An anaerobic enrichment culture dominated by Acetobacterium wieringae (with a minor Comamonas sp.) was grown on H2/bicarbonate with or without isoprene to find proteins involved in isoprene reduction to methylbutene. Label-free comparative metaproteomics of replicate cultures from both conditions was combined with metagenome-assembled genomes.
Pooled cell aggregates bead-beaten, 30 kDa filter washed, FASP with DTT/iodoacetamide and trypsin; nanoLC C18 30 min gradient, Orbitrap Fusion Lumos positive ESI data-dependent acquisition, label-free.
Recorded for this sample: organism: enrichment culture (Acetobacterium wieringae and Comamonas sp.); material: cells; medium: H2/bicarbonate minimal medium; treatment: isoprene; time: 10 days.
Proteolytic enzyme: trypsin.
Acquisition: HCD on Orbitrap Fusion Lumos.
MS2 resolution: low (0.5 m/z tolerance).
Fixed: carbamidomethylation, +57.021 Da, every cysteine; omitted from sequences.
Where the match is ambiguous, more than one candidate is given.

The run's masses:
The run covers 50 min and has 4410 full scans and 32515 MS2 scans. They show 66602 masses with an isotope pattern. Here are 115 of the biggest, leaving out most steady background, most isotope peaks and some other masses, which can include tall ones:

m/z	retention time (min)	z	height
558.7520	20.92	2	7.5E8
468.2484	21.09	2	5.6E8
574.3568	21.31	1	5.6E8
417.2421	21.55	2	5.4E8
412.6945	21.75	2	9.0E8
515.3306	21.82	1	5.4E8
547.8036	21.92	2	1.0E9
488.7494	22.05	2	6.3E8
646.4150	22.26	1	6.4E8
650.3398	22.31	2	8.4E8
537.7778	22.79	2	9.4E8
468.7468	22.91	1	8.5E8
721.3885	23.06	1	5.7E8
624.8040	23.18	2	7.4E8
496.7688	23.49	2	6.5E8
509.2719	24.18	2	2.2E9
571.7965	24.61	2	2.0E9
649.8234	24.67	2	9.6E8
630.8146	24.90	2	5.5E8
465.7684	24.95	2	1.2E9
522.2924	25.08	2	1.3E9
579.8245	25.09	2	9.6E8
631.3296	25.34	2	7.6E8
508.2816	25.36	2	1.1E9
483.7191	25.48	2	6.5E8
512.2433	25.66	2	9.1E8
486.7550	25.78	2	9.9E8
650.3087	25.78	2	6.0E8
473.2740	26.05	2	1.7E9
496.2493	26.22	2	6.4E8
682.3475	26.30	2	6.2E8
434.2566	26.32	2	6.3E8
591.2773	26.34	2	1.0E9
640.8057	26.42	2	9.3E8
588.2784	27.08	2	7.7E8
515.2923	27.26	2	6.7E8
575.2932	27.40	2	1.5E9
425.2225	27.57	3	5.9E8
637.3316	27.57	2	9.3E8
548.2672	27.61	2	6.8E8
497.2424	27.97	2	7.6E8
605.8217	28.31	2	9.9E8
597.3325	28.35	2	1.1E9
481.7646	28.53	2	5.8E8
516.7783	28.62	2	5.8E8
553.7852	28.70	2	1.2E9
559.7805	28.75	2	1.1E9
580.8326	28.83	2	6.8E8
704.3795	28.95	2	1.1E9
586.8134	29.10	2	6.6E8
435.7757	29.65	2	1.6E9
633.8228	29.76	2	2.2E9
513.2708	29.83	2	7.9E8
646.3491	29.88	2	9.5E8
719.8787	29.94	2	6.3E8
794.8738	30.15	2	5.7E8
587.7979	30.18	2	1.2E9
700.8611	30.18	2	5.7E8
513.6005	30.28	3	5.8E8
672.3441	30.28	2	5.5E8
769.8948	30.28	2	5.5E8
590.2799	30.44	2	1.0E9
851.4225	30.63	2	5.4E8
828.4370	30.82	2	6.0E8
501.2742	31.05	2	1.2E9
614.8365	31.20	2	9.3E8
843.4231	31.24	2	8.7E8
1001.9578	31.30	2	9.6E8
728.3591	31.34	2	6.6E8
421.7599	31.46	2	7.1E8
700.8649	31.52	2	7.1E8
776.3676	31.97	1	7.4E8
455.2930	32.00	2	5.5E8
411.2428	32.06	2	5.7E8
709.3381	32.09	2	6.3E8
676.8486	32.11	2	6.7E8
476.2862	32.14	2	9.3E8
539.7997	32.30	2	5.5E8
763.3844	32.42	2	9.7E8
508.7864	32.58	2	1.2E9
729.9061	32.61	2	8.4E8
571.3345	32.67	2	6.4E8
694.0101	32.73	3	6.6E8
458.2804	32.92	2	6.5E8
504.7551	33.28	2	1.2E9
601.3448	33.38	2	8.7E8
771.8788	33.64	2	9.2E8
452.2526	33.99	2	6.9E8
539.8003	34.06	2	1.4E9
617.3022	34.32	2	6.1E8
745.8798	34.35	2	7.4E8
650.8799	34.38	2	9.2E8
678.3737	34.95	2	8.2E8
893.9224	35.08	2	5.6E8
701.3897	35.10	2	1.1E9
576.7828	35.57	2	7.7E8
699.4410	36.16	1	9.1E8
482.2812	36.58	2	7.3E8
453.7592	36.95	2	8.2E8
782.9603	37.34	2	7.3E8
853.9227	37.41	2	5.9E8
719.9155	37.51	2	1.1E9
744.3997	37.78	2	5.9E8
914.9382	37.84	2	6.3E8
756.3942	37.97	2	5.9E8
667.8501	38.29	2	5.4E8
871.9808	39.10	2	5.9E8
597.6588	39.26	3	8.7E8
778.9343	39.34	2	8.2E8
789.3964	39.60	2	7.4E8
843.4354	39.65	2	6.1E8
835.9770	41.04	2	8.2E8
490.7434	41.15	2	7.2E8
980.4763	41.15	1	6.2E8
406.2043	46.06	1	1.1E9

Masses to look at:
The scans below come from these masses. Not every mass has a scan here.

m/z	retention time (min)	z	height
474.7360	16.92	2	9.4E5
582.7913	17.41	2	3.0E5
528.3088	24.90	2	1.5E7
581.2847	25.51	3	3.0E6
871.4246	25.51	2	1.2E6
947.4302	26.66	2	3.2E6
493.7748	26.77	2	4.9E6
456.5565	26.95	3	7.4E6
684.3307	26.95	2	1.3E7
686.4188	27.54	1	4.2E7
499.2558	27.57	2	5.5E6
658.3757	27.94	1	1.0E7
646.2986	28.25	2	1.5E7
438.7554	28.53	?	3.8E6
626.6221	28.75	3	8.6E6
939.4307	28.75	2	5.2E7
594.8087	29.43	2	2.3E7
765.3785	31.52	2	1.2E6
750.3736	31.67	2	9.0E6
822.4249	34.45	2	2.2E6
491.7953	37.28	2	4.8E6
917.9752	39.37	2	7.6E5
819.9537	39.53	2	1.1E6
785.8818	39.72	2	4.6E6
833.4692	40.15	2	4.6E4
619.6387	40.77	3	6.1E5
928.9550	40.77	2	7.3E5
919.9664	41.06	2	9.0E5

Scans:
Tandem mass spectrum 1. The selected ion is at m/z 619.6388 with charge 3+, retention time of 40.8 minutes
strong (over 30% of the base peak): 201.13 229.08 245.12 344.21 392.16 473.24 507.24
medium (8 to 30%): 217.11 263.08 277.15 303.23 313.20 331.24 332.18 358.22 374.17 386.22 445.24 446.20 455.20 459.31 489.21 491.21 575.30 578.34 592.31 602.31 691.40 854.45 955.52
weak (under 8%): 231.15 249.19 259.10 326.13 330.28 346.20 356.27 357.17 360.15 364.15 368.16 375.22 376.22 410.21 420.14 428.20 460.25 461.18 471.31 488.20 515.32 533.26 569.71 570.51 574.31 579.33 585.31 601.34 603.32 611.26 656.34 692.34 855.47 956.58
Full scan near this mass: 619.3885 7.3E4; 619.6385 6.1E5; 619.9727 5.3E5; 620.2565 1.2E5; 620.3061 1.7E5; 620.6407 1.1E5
Rank 1: NNDAAVAFVTYLSSDAAK, probability 0.99
Interpreted peaks:
- y5, 491.21
- y6, 578.34
- y7, 691.40
- y7^2, 346.20
- y8, 854.45
- y9, 955.52
- y11^2, 601.34
- b2, 229.08
- b3, 344.21
- b6, 585.31
- b7, 656.34
- y4-H2O, 386.22
- y5-H2O, 473.24
- y11-H2O^2, 592.31
- b3-H2O, 326.13
- a2, 201.13
- y6 13C, 579.33
- y7 13C, 692.34
- y8 13C, 855.47
- y9 13C, 956.58

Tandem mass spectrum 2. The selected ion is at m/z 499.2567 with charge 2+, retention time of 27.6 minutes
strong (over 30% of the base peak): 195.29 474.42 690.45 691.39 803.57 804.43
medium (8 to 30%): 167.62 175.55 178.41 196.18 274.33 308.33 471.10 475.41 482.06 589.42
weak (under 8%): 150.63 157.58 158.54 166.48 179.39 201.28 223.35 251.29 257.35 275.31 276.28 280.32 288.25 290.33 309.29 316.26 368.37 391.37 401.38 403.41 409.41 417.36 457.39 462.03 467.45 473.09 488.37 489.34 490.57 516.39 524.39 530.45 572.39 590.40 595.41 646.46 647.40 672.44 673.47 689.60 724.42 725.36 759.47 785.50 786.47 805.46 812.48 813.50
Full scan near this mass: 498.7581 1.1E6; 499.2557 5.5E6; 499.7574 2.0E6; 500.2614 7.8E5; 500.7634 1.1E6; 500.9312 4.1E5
Rank 1: IHGTDEAVR, probability 0.65; alternatively something unlisted, probability 0.35
Interpreted peaks:
- y2, 274.33
- y4, 474.42
- y5, 589.42
- y6, 690.45
- b2, 251.29
- b3, 308.33
- b4, 409.41
- b5, 524.39
- b7, 724.42
- y2-NH3, 257.35
- y6-H2O, 672.44
- y6-NH3, 673.47
- b3-H2O, 290.33
- a2, 223.35
- a3, 280.32
- y4 13C, 475.41
- y5 13C, 590.40
- y6 13C, 691.39
- b7 13C, 725.36

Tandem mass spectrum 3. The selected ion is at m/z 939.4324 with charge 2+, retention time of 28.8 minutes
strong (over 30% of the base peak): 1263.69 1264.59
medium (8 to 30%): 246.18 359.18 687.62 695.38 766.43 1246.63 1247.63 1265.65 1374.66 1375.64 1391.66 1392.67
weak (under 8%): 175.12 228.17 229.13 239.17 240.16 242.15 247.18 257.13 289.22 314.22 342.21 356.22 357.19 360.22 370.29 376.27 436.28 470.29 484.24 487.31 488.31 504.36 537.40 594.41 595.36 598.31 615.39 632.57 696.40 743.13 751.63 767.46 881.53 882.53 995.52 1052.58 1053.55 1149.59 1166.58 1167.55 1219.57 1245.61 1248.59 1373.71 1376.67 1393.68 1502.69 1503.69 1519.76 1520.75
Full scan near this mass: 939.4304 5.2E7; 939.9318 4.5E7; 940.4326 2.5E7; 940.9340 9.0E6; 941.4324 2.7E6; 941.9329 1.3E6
Rank 1: MNLQQPNGNDATGTFNR, probability 0.99
Interpreted peaks:
- y1, 175.12
- y2, 289.22
- y3, 436.28
- y4, 537.40
- y5, 594.41
- y7, 766.43
- y8, 881.53
- y9, 995.52
- y10, 1052.58
- y12, 1263.69
- y13, 1391.66
- y14, 1519.76
- b2, 246.18
- b3, 359.18
- b4, 487.31
- b5, 615.39
- y11-NH3, 1149.59
- y12-H2O, 1245.61
- y12-NH3, 1246.63
- y13-H2O, 1373.71
- y13-NH3, 1374.66
- y13-H2O^2, 687.62
- y14-NH3, 1502.69
- b2-H2O, 228.17
- b2-NH3, 229.13
- b3-NH3, 342.21
- b4-NH3, 470.29
- b5-NH3, 598.31
- y6 or b6-NH3, 695.38
- b3 13C, 360.22
- b4 13C, 488.31
- y5 13C, 595.36
- y7 13C, 767.46
- y8 13C, 882.53
- y10 13C, 1053.55
- y12-NH3 13C, 1247.63
- y12 13C, 1264.59
- y13-NH3 13C, 1375.64
- y13 13C, 1392.67
- y14-NH3 13C, 1503.69
- y14 13C, 1520.75

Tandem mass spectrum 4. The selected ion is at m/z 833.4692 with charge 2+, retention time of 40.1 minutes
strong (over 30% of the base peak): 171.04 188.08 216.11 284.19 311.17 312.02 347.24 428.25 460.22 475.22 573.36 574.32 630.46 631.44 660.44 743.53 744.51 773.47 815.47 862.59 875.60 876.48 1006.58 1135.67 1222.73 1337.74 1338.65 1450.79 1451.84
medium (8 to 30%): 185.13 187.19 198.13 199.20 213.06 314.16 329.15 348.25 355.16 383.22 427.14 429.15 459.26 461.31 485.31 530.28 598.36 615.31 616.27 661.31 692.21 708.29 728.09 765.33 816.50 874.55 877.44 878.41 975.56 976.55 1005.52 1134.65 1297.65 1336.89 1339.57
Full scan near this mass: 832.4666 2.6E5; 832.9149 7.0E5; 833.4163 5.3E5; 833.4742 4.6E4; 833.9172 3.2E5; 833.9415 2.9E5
Rank 1: unidentified

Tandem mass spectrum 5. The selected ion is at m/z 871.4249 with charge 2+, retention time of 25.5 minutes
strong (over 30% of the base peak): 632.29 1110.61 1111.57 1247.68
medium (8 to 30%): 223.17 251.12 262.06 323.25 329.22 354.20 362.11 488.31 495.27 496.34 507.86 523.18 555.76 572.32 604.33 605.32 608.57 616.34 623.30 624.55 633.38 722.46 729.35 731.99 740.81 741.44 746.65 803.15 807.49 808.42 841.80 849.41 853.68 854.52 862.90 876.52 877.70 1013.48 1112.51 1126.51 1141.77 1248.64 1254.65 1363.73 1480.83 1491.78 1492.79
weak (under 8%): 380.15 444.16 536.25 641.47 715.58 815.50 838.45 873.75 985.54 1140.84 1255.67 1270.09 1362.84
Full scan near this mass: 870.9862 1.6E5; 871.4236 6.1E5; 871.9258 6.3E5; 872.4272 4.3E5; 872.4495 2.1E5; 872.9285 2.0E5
Rank 1: HIEDHPHFIQPESR, probability 0.99
Interpreted peaks:
- y2, 262.06
- y4, 488.31
- y5, 616.34
- y7, 876.52
- y9, 1110.61
- y9^2, 555.76
- y10, 1247.68
- y11, 1362.84
- y12, 1491.78
- y12^2, 746.65
- y13^2, 803.15
- b2, 251.12
- b3, 380.15
- b4, 495.27
- b5, 632.29
- b9, 1126.51
- b10, 1254.65
- b12, 1480.83
- b3-H2O, 362.11
- a2, 223.17
- a5, 604.33
- a7, 838.45
- a8, 985.54
- b6 or y6, 729.35
- b8 or y8, 1013.48
- b5 13C, 633.38
- y7 13C, 877.70
- y9 13C, 1111.57
- y10 13C, 1248.64
- b10 13C, 1255.67

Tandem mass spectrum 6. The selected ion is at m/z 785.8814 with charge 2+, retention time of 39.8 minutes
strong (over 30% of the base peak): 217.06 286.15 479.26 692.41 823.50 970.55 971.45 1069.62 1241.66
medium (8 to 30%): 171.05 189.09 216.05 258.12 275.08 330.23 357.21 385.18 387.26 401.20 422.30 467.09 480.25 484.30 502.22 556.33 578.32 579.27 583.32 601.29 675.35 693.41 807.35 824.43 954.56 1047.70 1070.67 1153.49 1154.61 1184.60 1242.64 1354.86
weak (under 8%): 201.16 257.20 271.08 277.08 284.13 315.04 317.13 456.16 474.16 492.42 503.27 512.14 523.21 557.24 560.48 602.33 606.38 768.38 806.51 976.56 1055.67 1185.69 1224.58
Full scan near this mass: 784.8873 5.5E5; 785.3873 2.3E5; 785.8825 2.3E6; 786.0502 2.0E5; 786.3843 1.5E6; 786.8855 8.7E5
Rank 1: TDLGDVFMNVGFQK, probability 0.99
Interpreted peaks:
- y2, 275.08
- y3, 422.30
- y4, 479.26
- y5, 578.32
- y6, 692.41
- y7, 823.50
- y8, 970.55
- y9, 1069.62
- y10, 1184.60
- y11, 1241.66
- y12, 1354.86
- b2, 217.06
- b3, 330.23
- b4, 387.26
- b5, 502.22
- b6, 601.29
- y2-H2O, 257.20
- y2-NH3, 258.12
- y5-H2O, 560.48
- y6-NH3, 675.35
- y7-NH3, 806.51
- y11-NH3, 1224.58
- b5-H2O, 484.30
- b6-H2O, 583.32
- b9-NH3, 976.56
- a2, 189.09
- a5, 474.16
- y4 13C, 480.25
- b5 13C, 503.27
- y5 13C, 579.27
- y6 13C, 693.41
- y7 13C, 824.43
- y8 13C, 971.45
- y9 13C, 1070.67
- y10 13C, 1185.69
- y11 13C, 1242.64

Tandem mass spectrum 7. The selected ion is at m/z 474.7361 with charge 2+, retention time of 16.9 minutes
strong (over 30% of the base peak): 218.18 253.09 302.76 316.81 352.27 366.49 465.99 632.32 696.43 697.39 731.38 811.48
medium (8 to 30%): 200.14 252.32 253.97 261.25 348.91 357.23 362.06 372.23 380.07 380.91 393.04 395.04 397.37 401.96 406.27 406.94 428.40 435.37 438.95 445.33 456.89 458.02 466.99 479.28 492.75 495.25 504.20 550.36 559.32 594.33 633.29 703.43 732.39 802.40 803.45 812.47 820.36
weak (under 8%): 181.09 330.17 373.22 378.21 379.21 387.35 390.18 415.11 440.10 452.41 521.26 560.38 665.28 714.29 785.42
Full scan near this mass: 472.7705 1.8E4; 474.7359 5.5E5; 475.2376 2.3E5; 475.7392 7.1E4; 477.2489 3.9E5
Rank 1: HDHNQVAK, probability 0.99
Interpreted peaks:
- y2, 218.18
- y4, 445.33
- y5, 559.32
- y6, 696.43
- y6^2, 348.91
- y7, 811.48
- y7^2, 406.27
- b2, 253.09
- b3, 390.18
- b4, 504.20
- b5, 632.32
- b5^2, 316.81
- b6, 731.38
- b6^2, 366.49
- b7, 802.40
- y2-H2O, 200.14
- b3-H2O, 372.23
- b6-NH3, 714.29
- b7-NH3, 785.42
- precursor-H2O^2, 465.99
- y5 13C, 560.38
- b5 13C, 633.29
- y6 13C, 697.39
- b6 13C, 732.39
- y7 13C, 812.47

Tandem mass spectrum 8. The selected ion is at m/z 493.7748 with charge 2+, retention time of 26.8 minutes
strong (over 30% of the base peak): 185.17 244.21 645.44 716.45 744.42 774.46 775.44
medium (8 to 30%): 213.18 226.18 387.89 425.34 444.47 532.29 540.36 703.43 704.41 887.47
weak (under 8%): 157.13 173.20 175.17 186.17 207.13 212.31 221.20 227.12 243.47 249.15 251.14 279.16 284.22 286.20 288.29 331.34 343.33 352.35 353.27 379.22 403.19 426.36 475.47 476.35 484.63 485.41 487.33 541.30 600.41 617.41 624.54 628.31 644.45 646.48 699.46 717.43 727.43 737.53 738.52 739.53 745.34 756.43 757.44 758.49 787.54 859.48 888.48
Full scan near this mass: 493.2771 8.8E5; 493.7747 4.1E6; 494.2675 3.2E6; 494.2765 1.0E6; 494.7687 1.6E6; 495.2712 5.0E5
Rank 1: VIAYDHLR, probability 0.99
Interpreted peaks:
- y1, 175.17
- y2, 288.29
- y3, 425.34
- y4, 540.36
- y5, 703.43
- y6, 774.46
- y6^2, 387.89
- y7, 887.47
- y7^2, 444.47
- b2, 213.18
- b3, 284.22
- b6, 699.46
- y1-H2O, 157.13
- y6-H2O, 756.43
- y6-NH3, 757.44
- a2, 185.17
- y3 13C, 426.36
- y4 13C, 541.30
- y5 13C, 704.41
- y6-NH3 13C, 758.49
- y6 13C, 775.44
- y7 13C, 888.48

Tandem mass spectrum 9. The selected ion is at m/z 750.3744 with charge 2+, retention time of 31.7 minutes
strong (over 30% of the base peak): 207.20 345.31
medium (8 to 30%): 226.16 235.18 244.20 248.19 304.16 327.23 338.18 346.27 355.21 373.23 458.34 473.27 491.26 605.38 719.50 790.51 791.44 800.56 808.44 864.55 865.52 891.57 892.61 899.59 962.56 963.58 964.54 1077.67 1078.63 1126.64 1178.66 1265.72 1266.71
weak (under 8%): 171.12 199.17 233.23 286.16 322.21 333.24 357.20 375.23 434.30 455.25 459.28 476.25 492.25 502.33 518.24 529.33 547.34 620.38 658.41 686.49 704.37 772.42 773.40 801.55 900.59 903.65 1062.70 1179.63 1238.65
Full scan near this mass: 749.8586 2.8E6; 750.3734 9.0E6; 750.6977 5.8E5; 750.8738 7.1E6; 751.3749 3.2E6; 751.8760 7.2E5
Rank 1: AYSTDATANFIPTK, probability 0.99
Interpreted peaks:
- y2, 248.19
- y3, 345.31
- y4, 458.34
- y5, 605.38
- y6, 719.50
- y7, 790.51
- y8, 891.57
- y9, 962.56
- y10, 1077.67
- y11, 1178.66
- y12, 1265.72
- b2, 235.18
- b3, 322.21
- y3-H2O, 327.23
- y7-H2O, 772.42
- b3-H2O, 304.16
- a2, 207.20
- y4 13C, 459.28
- y7 13C, 791.44
- y8 13C, 892.61
- y10 13C, 1078.63
- y11 13C, 1179.63
- y12 13C, 1266.71

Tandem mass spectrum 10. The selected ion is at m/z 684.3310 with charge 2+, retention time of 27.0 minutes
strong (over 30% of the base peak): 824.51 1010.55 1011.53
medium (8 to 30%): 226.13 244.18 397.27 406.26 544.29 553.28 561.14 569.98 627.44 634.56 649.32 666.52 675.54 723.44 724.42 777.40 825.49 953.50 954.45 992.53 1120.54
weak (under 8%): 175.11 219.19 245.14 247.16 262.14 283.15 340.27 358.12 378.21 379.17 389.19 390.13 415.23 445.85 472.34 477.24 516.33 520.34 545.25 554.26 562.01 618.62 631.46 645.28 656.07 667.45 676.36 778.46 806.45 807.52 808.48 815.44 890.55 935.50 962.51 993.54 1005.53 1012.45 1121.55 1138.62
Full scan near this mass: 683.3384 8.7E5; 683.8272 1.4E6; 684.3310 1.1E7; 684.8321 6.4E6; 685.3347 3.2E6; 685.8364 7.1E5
Rank 1: GGDKGETGLFGSSR, probability 0.99
Interpreted peaks:
- y1, 175.11
- y2, 262.14
- y4, 406.26
- y5, 553.28
- y6, 666.52
- y7, 723.44
- y8, 824.51
- y9, 953.50
- y10, 1010.55
- y11, 1138.62
- y11^2, 569.98
- y13^2, 656.07
- b4, 358.12
- b5, 415.23
- b6, 544.29
- b7, 645.28
- b9, 815.44
- b10, 962.51
- y2-H2O, 244.18
- y4-NH3, 389.19
- y6-NH3, 649.32
- y8-H2O, 806.45
- y9-H2O, 935.50
- y10-H2O, 992.53
- y11-H2O, 1120.54
- b4-H2O, 340.27
- b5-H2O, 397.27
- a6, 516.33
- y12^2 or b7-H2O, 627.44
- precursor-H2O^2, 675.54
- b6 13C, 545.25
- y5 13C, 554.26
- y6 13C, 667.45
- y7 13C, 724.42
- y8 13C, 825.49
- y9 13C, 954.45
- y10 13C, 1011.53

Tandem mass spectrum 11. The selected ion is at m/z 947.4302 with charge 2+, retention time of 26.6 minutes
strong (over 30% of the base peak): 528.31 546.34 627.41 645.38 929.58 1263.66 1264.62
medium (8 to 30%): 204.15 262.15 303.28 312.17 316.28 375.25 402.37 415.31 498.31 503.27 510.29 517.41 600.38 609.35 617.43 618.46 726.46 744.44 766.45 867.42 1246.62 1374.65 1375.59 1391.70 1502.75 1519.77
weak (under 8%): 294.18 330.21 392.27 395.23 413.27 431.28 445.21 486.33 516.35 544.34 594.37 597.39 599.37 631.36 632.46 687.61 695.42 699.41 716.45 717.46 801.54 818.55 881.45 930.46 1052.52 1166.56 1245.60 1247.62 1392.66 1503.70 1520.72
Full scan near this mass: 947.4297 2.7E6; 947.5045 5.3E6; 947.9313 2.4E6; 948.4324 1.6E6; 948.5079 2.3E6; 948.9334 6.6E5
Against scan 3, the neutral mass is about 16.00 Da heavier. Recurring here: scan 3's y5, y7, y10, y12, y13 and y14. Moved by the same mass: scan 3's b2 to 262.15, b3 to 375.25, b4 to 503.27, b5 to 631.36.
Rank 1: M(+15.99)NLQQPNGNDATGTFNR, probability 0.99
Interpreted peaks:
- y5, 594.37
- y6, 695.42
- y7, 766.45
- y9^2, 498.31
- y10, 1052.52
- y11, 1166.56
- y12, 1263.66
- y13, 1391.70
- y14, 1519.77
- b2, 262.15
- b3, 375.25
- b4, 503.27
- b5, 631.36
- y12-H2O, 1245.60
- y12-NH3, 1246.62
- y13-NH3, 1374.65
- y14-NH3, 1502.75
- b4-NH3, 486.33
- y12-NH3 13C, 1247.62
- y12 13C, 1264.62
- y13-NH3 13C, 1375.59
- y13 13C, 1392.66
- y14-NH3 13C, 1503.70
- y14 13C, 1520.72

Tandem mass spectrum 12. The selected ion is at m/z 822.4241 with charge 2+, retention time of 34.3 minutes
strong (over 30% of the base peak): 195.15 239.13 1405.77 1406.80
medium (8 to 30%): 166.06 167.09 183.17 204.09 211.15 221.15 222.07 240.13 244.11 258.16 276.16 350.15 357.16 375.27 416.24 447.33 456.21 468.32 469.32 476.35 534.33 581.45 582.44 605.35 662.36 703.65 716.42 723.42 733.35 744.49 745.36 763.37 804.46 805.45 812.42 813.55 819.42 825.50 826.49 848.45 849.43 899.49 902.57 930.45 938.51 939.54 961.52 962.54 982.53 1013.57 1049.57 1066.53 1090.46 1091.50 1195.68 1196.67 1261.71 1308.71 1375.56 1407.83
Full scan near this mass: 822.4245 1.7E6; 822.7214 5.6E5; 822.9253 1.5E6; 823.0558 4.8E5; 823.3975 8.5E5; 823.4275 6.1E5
Rank 1: THPLEQIYWTVEK, probability 0.99
Interpreted peaks:
- y2, 276.16
- y3, 375.27
- y4, 476.35
- y5, 662.36
- y6, 825.50
- y7, 938.51
- y8, 1066.53
- y9, 1195.68
- y10, 1308.71
- y11, 1405.77
- y11^2, 703.65
- b2, 239.13
- b7, 819.42
- b8, 982.53
- y2-H2O, 258.16
- y8-NH3, 1049.57
- b2-H2O, 221.15
- a2, 211.15
- y7 13C, 939.54
- y9 13C, 1196.67
- y11 13C, 1406.80

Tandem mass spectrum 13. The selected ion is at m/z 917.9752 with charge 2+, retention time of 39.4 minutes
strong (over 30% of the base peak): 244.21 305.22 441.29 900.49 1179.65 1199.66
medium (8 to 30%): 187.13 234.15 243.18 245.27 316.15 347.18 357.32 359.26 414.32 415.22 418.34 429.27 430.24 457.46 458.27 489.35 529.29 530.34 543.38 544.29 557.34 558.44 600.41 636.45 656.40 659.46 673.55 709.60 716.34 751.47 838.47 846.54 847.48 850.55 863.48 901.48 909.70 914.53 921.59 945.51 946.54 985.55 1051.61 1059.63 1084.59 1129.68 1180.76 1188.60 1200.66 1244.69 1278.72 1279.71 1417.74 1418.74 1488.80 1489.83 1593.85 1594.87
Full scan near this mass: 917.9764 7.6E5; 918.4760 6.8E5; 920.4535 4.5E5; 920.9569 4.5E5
Rank 1: KIDAEVEEAVDFALASK, probability 0.99
Interpreted peaks:
- y2, 234.15
- y3, 305.22
- y4, 418.34
- y5, 489.35
- y6, 636.45
- y7, 751.47
- y8, 850.55
- y9, 921.59
- y11, 1179.65
- y12, 1278.72
- y15, 1593.85
- b3, 357.32
- b5, 557.34
- b6, 656.40
- b8, 914.53
- b9, 985.55
- b10, 1084.59
- b11, 1199.66
- b11^2, 600.41
- b13, 1417.74
- b13^2, 709.60
- a5, 529.29
- y11 13C, 1180.76
- b11 13C, 1200.66
- y12 13C, 1279.71
- b13 13C, 1418.74
- y15 13C, 1594.87

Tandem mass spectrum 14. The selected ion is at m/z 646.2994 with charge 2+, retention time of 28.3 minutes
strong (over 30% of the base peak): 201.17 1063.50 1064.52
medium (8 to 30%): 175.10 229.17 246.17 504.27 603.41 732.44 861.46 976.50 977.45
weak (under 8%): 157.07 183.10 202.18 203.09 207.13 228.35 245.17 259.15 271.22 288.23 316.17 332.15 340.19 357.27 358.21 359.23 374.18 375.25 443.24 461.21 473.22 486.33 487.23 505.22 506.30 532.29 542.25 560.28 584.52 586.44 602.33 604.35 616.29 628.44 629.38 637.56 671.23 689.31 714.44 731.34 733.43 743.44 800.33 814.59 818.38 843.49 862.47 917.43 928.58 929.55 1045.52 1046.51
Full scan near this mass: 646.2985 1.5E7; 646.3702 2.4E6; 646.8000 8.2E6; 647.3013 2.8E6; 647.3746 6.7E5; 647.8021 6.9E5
Rank 1: DLSDEEVEEVK, probability 0.99
Interpreted peaks:
- y2, 246.17
- y3, 375.25
- y4, 504.27
- y5, 603.41
- y6, 732.44
- y7, 861.46
- y8, 976.50
- y9, 1063.50
- b2, 229.17
- b3, 316.17
- b5, 560.28
- b6, 689.31
- b8, 917.43
- y3-H2O, 357.27
- y4-H2O, 486.33
- y5-NH3, 586.44
- y6-H2O, 714.44
- y7-H2O, 843.49
- y9-H2O, 1045.52
- b5-H2O, 542.25
- b6-H2O, 671.23
- a2, 201.17
- a3, 288.23
- y4 13C, 505.22
- y5 13C, 604.35
- y6 13C, 733.43
- y7 13C, 862.47
- y8 13C, 977.45
- y9 13C, 1064.52

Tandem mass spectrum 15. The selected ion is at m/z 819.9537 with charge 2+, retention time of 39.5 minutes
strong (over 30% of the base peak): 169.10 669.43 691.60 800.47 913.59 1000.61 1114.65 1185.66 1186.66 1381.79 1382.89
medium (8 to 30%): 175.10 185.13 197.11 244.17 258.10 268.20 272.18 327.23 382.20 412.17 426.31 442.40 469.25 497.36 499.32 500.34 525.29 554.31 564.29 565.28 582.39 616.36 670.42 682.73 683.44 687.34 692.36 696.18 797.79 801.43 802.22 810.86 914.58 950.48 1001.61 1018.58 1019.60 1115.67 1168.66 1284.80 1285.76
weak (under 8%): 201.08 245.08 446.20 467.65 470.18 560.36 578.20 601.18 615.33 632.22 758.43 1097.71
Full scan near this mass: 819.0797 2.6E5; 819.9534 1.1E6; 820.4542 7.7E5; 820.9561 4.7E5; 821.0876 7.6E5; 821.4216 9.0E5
Rank 1: SGIPVANSLMGLGGIPR, probability 0.99
Interpreted peaks:
- y1, 175.10
- y2, 272.18
- y4, 442.40
- y5, 499.32
- y7, 669.43
- y8, 800.47
- y9, 913.59
- y10, 1000.61
- y11, 1114.65
- y12, 1185.66
- y13, 1284.80
- y14, 1381.79
- y14^2, 691.60
- b3, 258.10
- b6, 525.29
- y11-NH3, 1097.71
- y12-NH3, 1168.66
- a4, 327.23
- a5, 426.31
- a6, 497.36
- precursor-H2O^2, 810.86
- y5 13C, 500.34
- y7 13C, 670.42
- y8 13C, 801.43
- y9 13C, 914.58
- y10 13C, 1001.61
- y11 13C, 1115.67
- y12 13C, 1186.66
- y13 13C, 1285.76
- y14 13C, 1382.89

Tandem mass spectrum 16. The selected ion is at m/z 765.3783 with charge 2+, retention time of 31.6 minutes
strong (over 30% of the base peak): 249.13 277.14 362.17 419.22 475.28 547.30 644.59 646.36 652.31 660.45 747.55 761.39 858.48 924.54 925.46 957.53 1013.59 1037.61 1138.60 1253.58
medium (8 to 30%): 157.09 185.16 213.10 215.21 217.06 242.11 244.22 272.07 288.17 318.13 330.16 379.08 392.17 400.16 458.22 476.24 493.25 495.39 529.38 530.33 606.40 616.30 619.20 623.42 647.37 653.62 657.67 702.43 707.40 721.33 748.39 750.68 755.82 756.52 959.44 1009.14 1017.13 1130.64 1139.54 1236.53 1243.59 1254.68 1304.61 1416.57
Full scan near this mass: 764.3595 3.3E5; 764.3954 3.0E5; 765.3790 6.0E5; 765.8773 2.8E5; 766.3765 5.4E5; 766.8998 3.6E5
Rank 1: IYDTLYDVQTGNK, probability 0.99
Interpreted peaks:
- y3, 318.13
- y4, 419.22
- y5, 547.30
- y6, 646.36
- y7, 761.39
- y8, 924.54
- y9, 1037.61
- y10, 1138.60
- y11, 1253.58
- y12, 1416.57
- b2, 277.14
- b3, 392.17
- b4, 493.25
- b5, 606.40
- y2-NH3, 244.22
- y5-NH3, 530.33
- y11-NH3, 1236.53
- b4-H2O, 475.28
- a2, 249.13
- precursor-H2O^2, 756.52
- y8 13C, 925.46
- y10 13C, 1139.54
- y11 13C, 1254.68

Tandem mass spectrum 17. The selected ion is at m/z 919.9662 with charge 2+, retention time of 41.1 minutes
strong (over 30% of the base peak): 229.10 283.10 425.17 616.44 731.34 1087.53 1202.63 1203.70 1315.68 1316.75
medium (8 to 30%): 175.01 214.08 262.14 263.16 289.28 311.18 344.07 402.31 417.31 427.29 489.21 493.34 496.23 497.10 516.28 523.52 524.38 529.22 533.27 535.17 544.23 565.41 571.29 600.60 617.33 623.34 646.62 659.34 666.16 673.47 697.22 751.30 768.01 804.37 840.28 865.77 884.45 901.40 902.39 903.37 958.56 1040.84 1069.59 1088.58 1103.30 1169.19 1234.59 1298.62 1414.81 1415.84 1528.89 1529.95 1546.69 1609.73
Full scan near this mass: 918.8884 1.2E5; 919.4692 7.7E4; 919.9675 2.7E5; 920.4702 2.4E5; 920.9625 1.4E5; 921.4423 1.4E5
Rank 1: YFNVLDENLDTIINR, probability 0.99
Interpreted peaks:
- y1, 175.01
- y2, 289.28
- y3, 402.31
- y5, 616.44
- y6, 731.34
- y8, 958.56
- y9, 1087.53
- y9^2, 544.23
- y10, 1202.63
- y11, 1315.68
- y12, 1414.81
- y13, 1528.89
- b2, 311.18
- b3, 425.17
- b4, 524.38
- y9-H2O, 1069.59
- a2, 283.10
- a4, 496.23
- y9 13C, 1088.58
- y10 13C, 1203.70
- y11 13C, 1316.75
- y12 13C, 1415.84
- y13 13C, 1529.95

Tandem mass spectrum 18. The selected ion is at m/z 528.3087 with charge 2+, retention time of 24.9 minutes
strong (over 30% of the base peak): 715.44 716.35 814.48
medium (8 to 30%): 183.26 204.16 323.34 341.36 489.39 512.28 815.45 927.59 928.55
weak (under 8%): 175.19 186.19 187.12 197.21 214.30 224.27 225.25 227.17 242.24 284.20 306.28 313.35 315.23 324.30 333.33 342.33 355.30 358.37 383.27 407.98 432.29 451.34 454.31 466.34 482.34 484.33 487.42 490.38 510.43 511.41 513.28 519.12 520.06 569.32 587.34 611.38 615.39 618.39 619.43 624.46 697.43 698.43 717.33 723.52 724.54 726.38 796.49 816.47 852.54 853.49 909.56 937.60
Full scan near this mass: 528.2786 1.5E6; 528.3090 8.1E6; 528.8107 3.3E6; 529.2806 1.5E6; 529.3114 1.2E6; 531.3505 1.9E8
Rank 1: KLVPEGVEGK, probability 0.99
Interpreted peaks:
- y2, 204.16
- y3, 333.33
- y5, 489.39
- y6, 618.39
- y7, 715.44
- y7^2, 358.37
- y8, 814.48
- y8^2, 407.98
- y9, 927.59
- b2, 242.24
- b3, 341.36
- b6, 624.46
- b7, 723.52
- b8, 852.54
- y3-H2O, 315.23
- y7-H2O, 697.43
- y8-H2O, 796.49
- b2-H2O, 224.27
- b2-NH3, 225.25
- b3-H2O, 323.34
- a3, 313.35
- y5 13C, 490.38
- y6 13C, 619.43
- y7 13C, 716.35
- b7 13C, 724.54
- y8 13C, 815.45
- b8 13C, 853.49
- y9 13C, 928.55

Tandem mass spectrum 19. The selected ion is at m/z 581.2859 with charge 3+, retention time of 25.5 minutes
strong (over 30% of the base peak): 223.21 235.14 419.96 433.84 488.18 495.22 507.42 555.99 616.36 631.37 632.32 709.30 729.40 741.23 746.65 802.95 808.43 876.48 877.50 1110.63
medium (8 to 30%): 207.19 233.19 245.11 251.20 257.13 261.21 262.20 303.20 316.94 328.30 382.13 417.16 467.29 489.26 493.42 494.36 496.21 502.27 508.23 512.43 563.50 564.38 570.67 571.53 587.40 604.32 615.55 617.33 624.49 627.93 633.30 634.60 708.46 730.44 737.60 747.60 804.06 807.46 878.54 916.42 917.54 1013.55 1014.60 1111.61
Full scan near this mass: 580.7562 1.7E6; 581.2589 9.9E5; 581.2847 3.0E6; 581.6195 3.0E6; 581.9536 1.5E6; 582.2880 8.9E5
The same neutral mass as scan 5, at another charge and at about the same time. The peaks in common include that scan's y2, y4, y5, y7, y9, y9^2, y12^2 and y13^2.
Rank 1: HIEDHPHFIQPESR, probability 0.99
Interpreted peaks:
- y2, 262.20
- y4, 488.18
- y5, 616.36
- y7, 876.48
- y9, 1110.63
- y9^2, 555.99
- y10^2, 624.49
- y12^2, 746.65
- y13^2, 802.95
- b2, 251.20
- b4, 495.22
- b5, 632.32
- b5^2, 316.94
- b7^2, 433.84
- b10^2, 627.93
- b12^2, 741.23
- y10-H2O^2, 615.55
- b2-H2O, 233.19
- a2, 223.21
- a4, 467.29
- a5, 604.32
- y8^2 or b8^2, 507.42
- y6 or b6, 729.40
- y8 or b8, 1013.55
- y4 13C, 489.26
- b4 13C, 496.21
- y5 13C, 617.33
- b5 13C, 633.30
- y7 13C, 877.50
- y9 13C, 1111.61

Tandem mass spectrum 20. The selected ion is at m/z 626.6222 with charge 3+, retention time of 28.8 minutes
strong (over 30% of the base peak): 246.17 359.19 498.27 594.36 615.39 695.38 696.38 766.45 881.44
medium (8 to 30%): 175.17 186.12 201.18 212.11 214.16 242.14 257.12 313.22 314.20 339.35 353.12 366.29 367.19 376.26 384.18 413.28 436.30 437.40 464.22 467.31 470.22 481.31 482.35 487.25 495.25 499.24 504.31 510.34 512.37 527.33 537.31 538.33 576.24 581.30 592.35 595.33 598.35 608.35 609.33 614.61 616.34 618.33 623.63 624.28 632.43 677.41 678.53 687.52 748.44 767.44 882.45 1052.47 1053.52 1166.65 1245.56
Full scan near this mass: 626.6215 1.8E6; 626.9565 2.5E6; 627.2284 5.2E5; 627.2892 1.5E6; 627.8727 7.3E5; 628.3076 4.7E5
The same neutral mass as scan 3, at another charge and at about the same time. The peaks in common include that scan's b5, y1, y3, y4, y5, y7, y8 and y10.
Rank 1: MNLQQPNGNDATGTFNR, probability 0.99
Interpreted peaks:
- y1, 175.17
- y3, 436.30
- y4, 537.31
- y5, 594.36
- y6, 695.38
- y7, 766.45
- y8, 881.44
- y9^2, 498.27
- y10, 1052.47
- y11, 1166.65
- y12^2, 632.43
- b2, 246.17
- b3, 359.19
- b4, 487.25
- b5, 615.39
- b11^2, 592.35
- y6-H2O, 677.41
- y7-H2O, 748.44
- y12-H2O, 1245.56
- y13-H2O^2, 687.52
- b4-NH3, 470.22
- y5 13C, 595.33
- b5 13C, 616.34
- y7 13C, 767.44
- y8 13C, 882.45
- y10 13C, 1053.52

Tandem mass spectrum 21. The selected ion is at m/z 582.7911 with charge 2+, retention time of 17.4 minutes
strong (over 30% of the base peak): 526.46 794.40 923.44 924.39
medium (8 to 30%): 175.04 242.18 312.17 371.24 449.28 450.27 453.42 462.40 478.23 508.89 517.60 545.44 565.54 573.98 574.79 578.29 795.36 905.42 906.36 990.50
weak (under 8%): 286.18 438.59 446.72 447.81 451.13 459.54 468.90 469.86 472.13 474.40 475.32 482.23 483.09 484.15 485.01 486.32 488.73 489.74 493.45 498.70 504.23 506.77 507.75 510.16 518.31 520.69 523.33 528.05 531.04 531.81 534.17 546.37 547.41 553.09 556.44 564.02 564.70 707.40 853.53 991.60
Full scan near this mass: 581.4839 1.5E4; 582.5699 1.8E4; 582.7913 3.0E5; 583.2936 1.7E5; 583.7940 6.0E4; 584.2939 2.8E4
Rank 1: LKESEEHHR, probability 0.99
Interpreted peaks:
- y1, 175.04
- y2, 312.17
- y3, 449.28
- y4, 578.29
- y5, 707.40
- y6, 794.40
- y7, 923.44
- y7^2, 462.40
- y8^2, 526.46
- b2, 242.18
- b3, 371.24
- b7, 853.53
- b8, 990.50
- y7-H2O, 905.42
- y7-H2O^2, 453.42
- precursor-H2O^2, 573.98
- y6 13C, 795.36
- y7 13C, 924.39
- b8 13C, 991.60

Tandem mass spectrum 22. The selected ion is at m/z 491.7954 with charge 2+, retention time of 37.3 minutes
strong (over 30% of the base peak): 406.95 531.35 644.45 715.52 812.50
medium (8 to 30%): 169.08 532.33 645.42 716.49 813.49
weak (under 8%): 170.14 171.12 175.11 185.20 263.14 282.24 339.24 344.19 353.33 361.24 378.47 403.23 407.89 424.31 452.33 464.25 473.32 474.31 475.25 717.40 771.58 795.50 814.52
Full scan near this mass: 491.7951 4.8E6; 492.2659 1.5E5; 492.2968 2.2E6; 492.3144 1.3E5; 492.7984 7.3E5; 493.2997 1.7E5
Rank 1: AVPALGLWR, probability 0.99
Interpreted peaks:
- y1, 175.11
- y2, 361.24
- y3, 474.31
- y4, 531.35
- y5, 644.45
- y6, 715.52
- y7, 812.50
- y7^2, 406.95
- b2, 171.12
- b4, 339.24
- b5, 452.33
- y3 13C, 475.25
- y4 13C, 532.33
- y5 13C, 645.42
- y6 13C, 716.49
- y7 13C, 813.49

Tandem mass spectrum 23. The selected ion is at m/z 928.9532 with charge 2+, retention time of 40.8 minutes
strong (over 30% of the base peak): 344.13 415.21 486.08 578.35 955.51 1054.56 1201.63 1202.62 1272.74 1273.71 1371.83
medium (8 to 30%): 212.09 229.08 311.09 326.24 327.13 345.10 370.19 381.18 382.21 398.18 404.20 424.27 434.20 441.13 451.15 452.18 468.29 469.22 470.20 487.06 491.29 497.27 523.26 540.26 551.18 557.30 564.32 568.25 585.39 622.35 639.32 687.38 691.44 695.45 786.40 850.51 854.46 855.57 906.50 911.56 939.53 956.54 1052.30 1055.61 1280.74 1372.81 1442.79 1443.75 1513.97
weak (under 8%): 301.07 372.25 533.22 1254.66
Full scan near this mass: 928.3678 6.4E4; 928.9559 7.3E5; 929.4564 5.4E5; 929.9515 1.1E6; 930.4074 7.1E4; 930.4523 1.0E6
Same neutral mass as scan 1, at another charge and at about the same time. The peaks in common include that scan's b2, b3, b6, y5, y6, y7, y8 and y9.
Rank 1: NNDAAVAFVTYLSSDAAK, probability 0.99
Interpreted peaks:
- y4, 404.20
- y5, 491.29
- y6, 578.35
- y7, 691.44
- y8, 854.46
- y9, 955.51
- y10, 1054.56
- y11, 1201.63
- y12, 1272.74
- y13, 1371.83
- y14, 1442.79
- y15, 1513.97
- b2, 229.08
- b3, 344.13
- b4, 415.21
- b5, 486.08
- b6, 585.39
- y12-H2O, 1254.66
- b2-NH3, 212.09
- b3-H2O, 326.24
- b3-NH3, 327.13
- b4-NH3, 398.18
- b5-H2O, 468.29
- b5-NH3, 469.22
- b6-NH3, 568.25
- b7-NH3, 639.32
- b8-NH3, 786.40
- a6, 557.30
- b5-NH3 13C, 470.20
- b5 13C, 487.06
- y8 13C, 855.57
- y9 13C, 956.54
- y10 13C, 1055.61
- y11 13C, 1202.62
- y12 13C, 1273.71
- y13 13C, 1372.81
- y14 13C, 1443.75

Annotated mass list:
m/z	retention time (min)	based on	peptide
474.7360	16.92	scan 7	HDHNQVAK
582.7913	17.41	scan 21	LKESEEHHR
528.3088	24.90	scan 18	KLVPEGVEGK
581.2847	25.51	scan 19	HIEDHPHFIQPESR
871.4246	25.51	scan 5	HIEDHPHFIQPESR
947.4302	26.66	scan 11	M(+15.99)NLQQPNGNDATGTFNR
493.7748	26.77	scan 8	VIAYDHLR
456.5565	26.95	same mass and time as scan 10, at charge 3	GGDKGETGLFGSSR
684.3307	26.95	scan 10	GGDKGETGLFGSSR
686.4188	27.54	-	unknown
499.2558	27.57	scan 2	IHGTDEAVR (uncertain)
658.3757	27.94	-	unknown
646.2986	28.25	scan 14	DLSDEEVEEVK
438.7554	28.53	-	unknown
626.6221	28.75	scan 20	MNLQQPNGNDATGTFNR
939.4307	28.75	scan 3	MNLQQPNGNDATGTFNR
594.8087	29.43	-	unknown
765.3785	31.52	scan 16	IYDTLYDVQTGNK
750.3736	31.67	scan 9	AYSTDATANFIPTK
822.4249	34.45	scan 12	THPLEQIYWTVEK
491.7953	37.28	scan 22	AVPALGLWR
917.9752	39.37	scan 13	KIDAEVEEAVDFALASK
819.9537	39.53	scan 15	SGIPVANSLMGLGGIPR
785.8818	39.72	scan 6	TDLGDVFMNVGFQK
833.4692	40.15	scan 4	unknown
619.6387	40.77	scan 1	NNDAAVAFVTYLSSDAAK
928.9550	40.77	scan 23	NNDAAVAFVTYLSSDAAK
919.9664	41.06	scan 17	YFNVLDENLDTIINR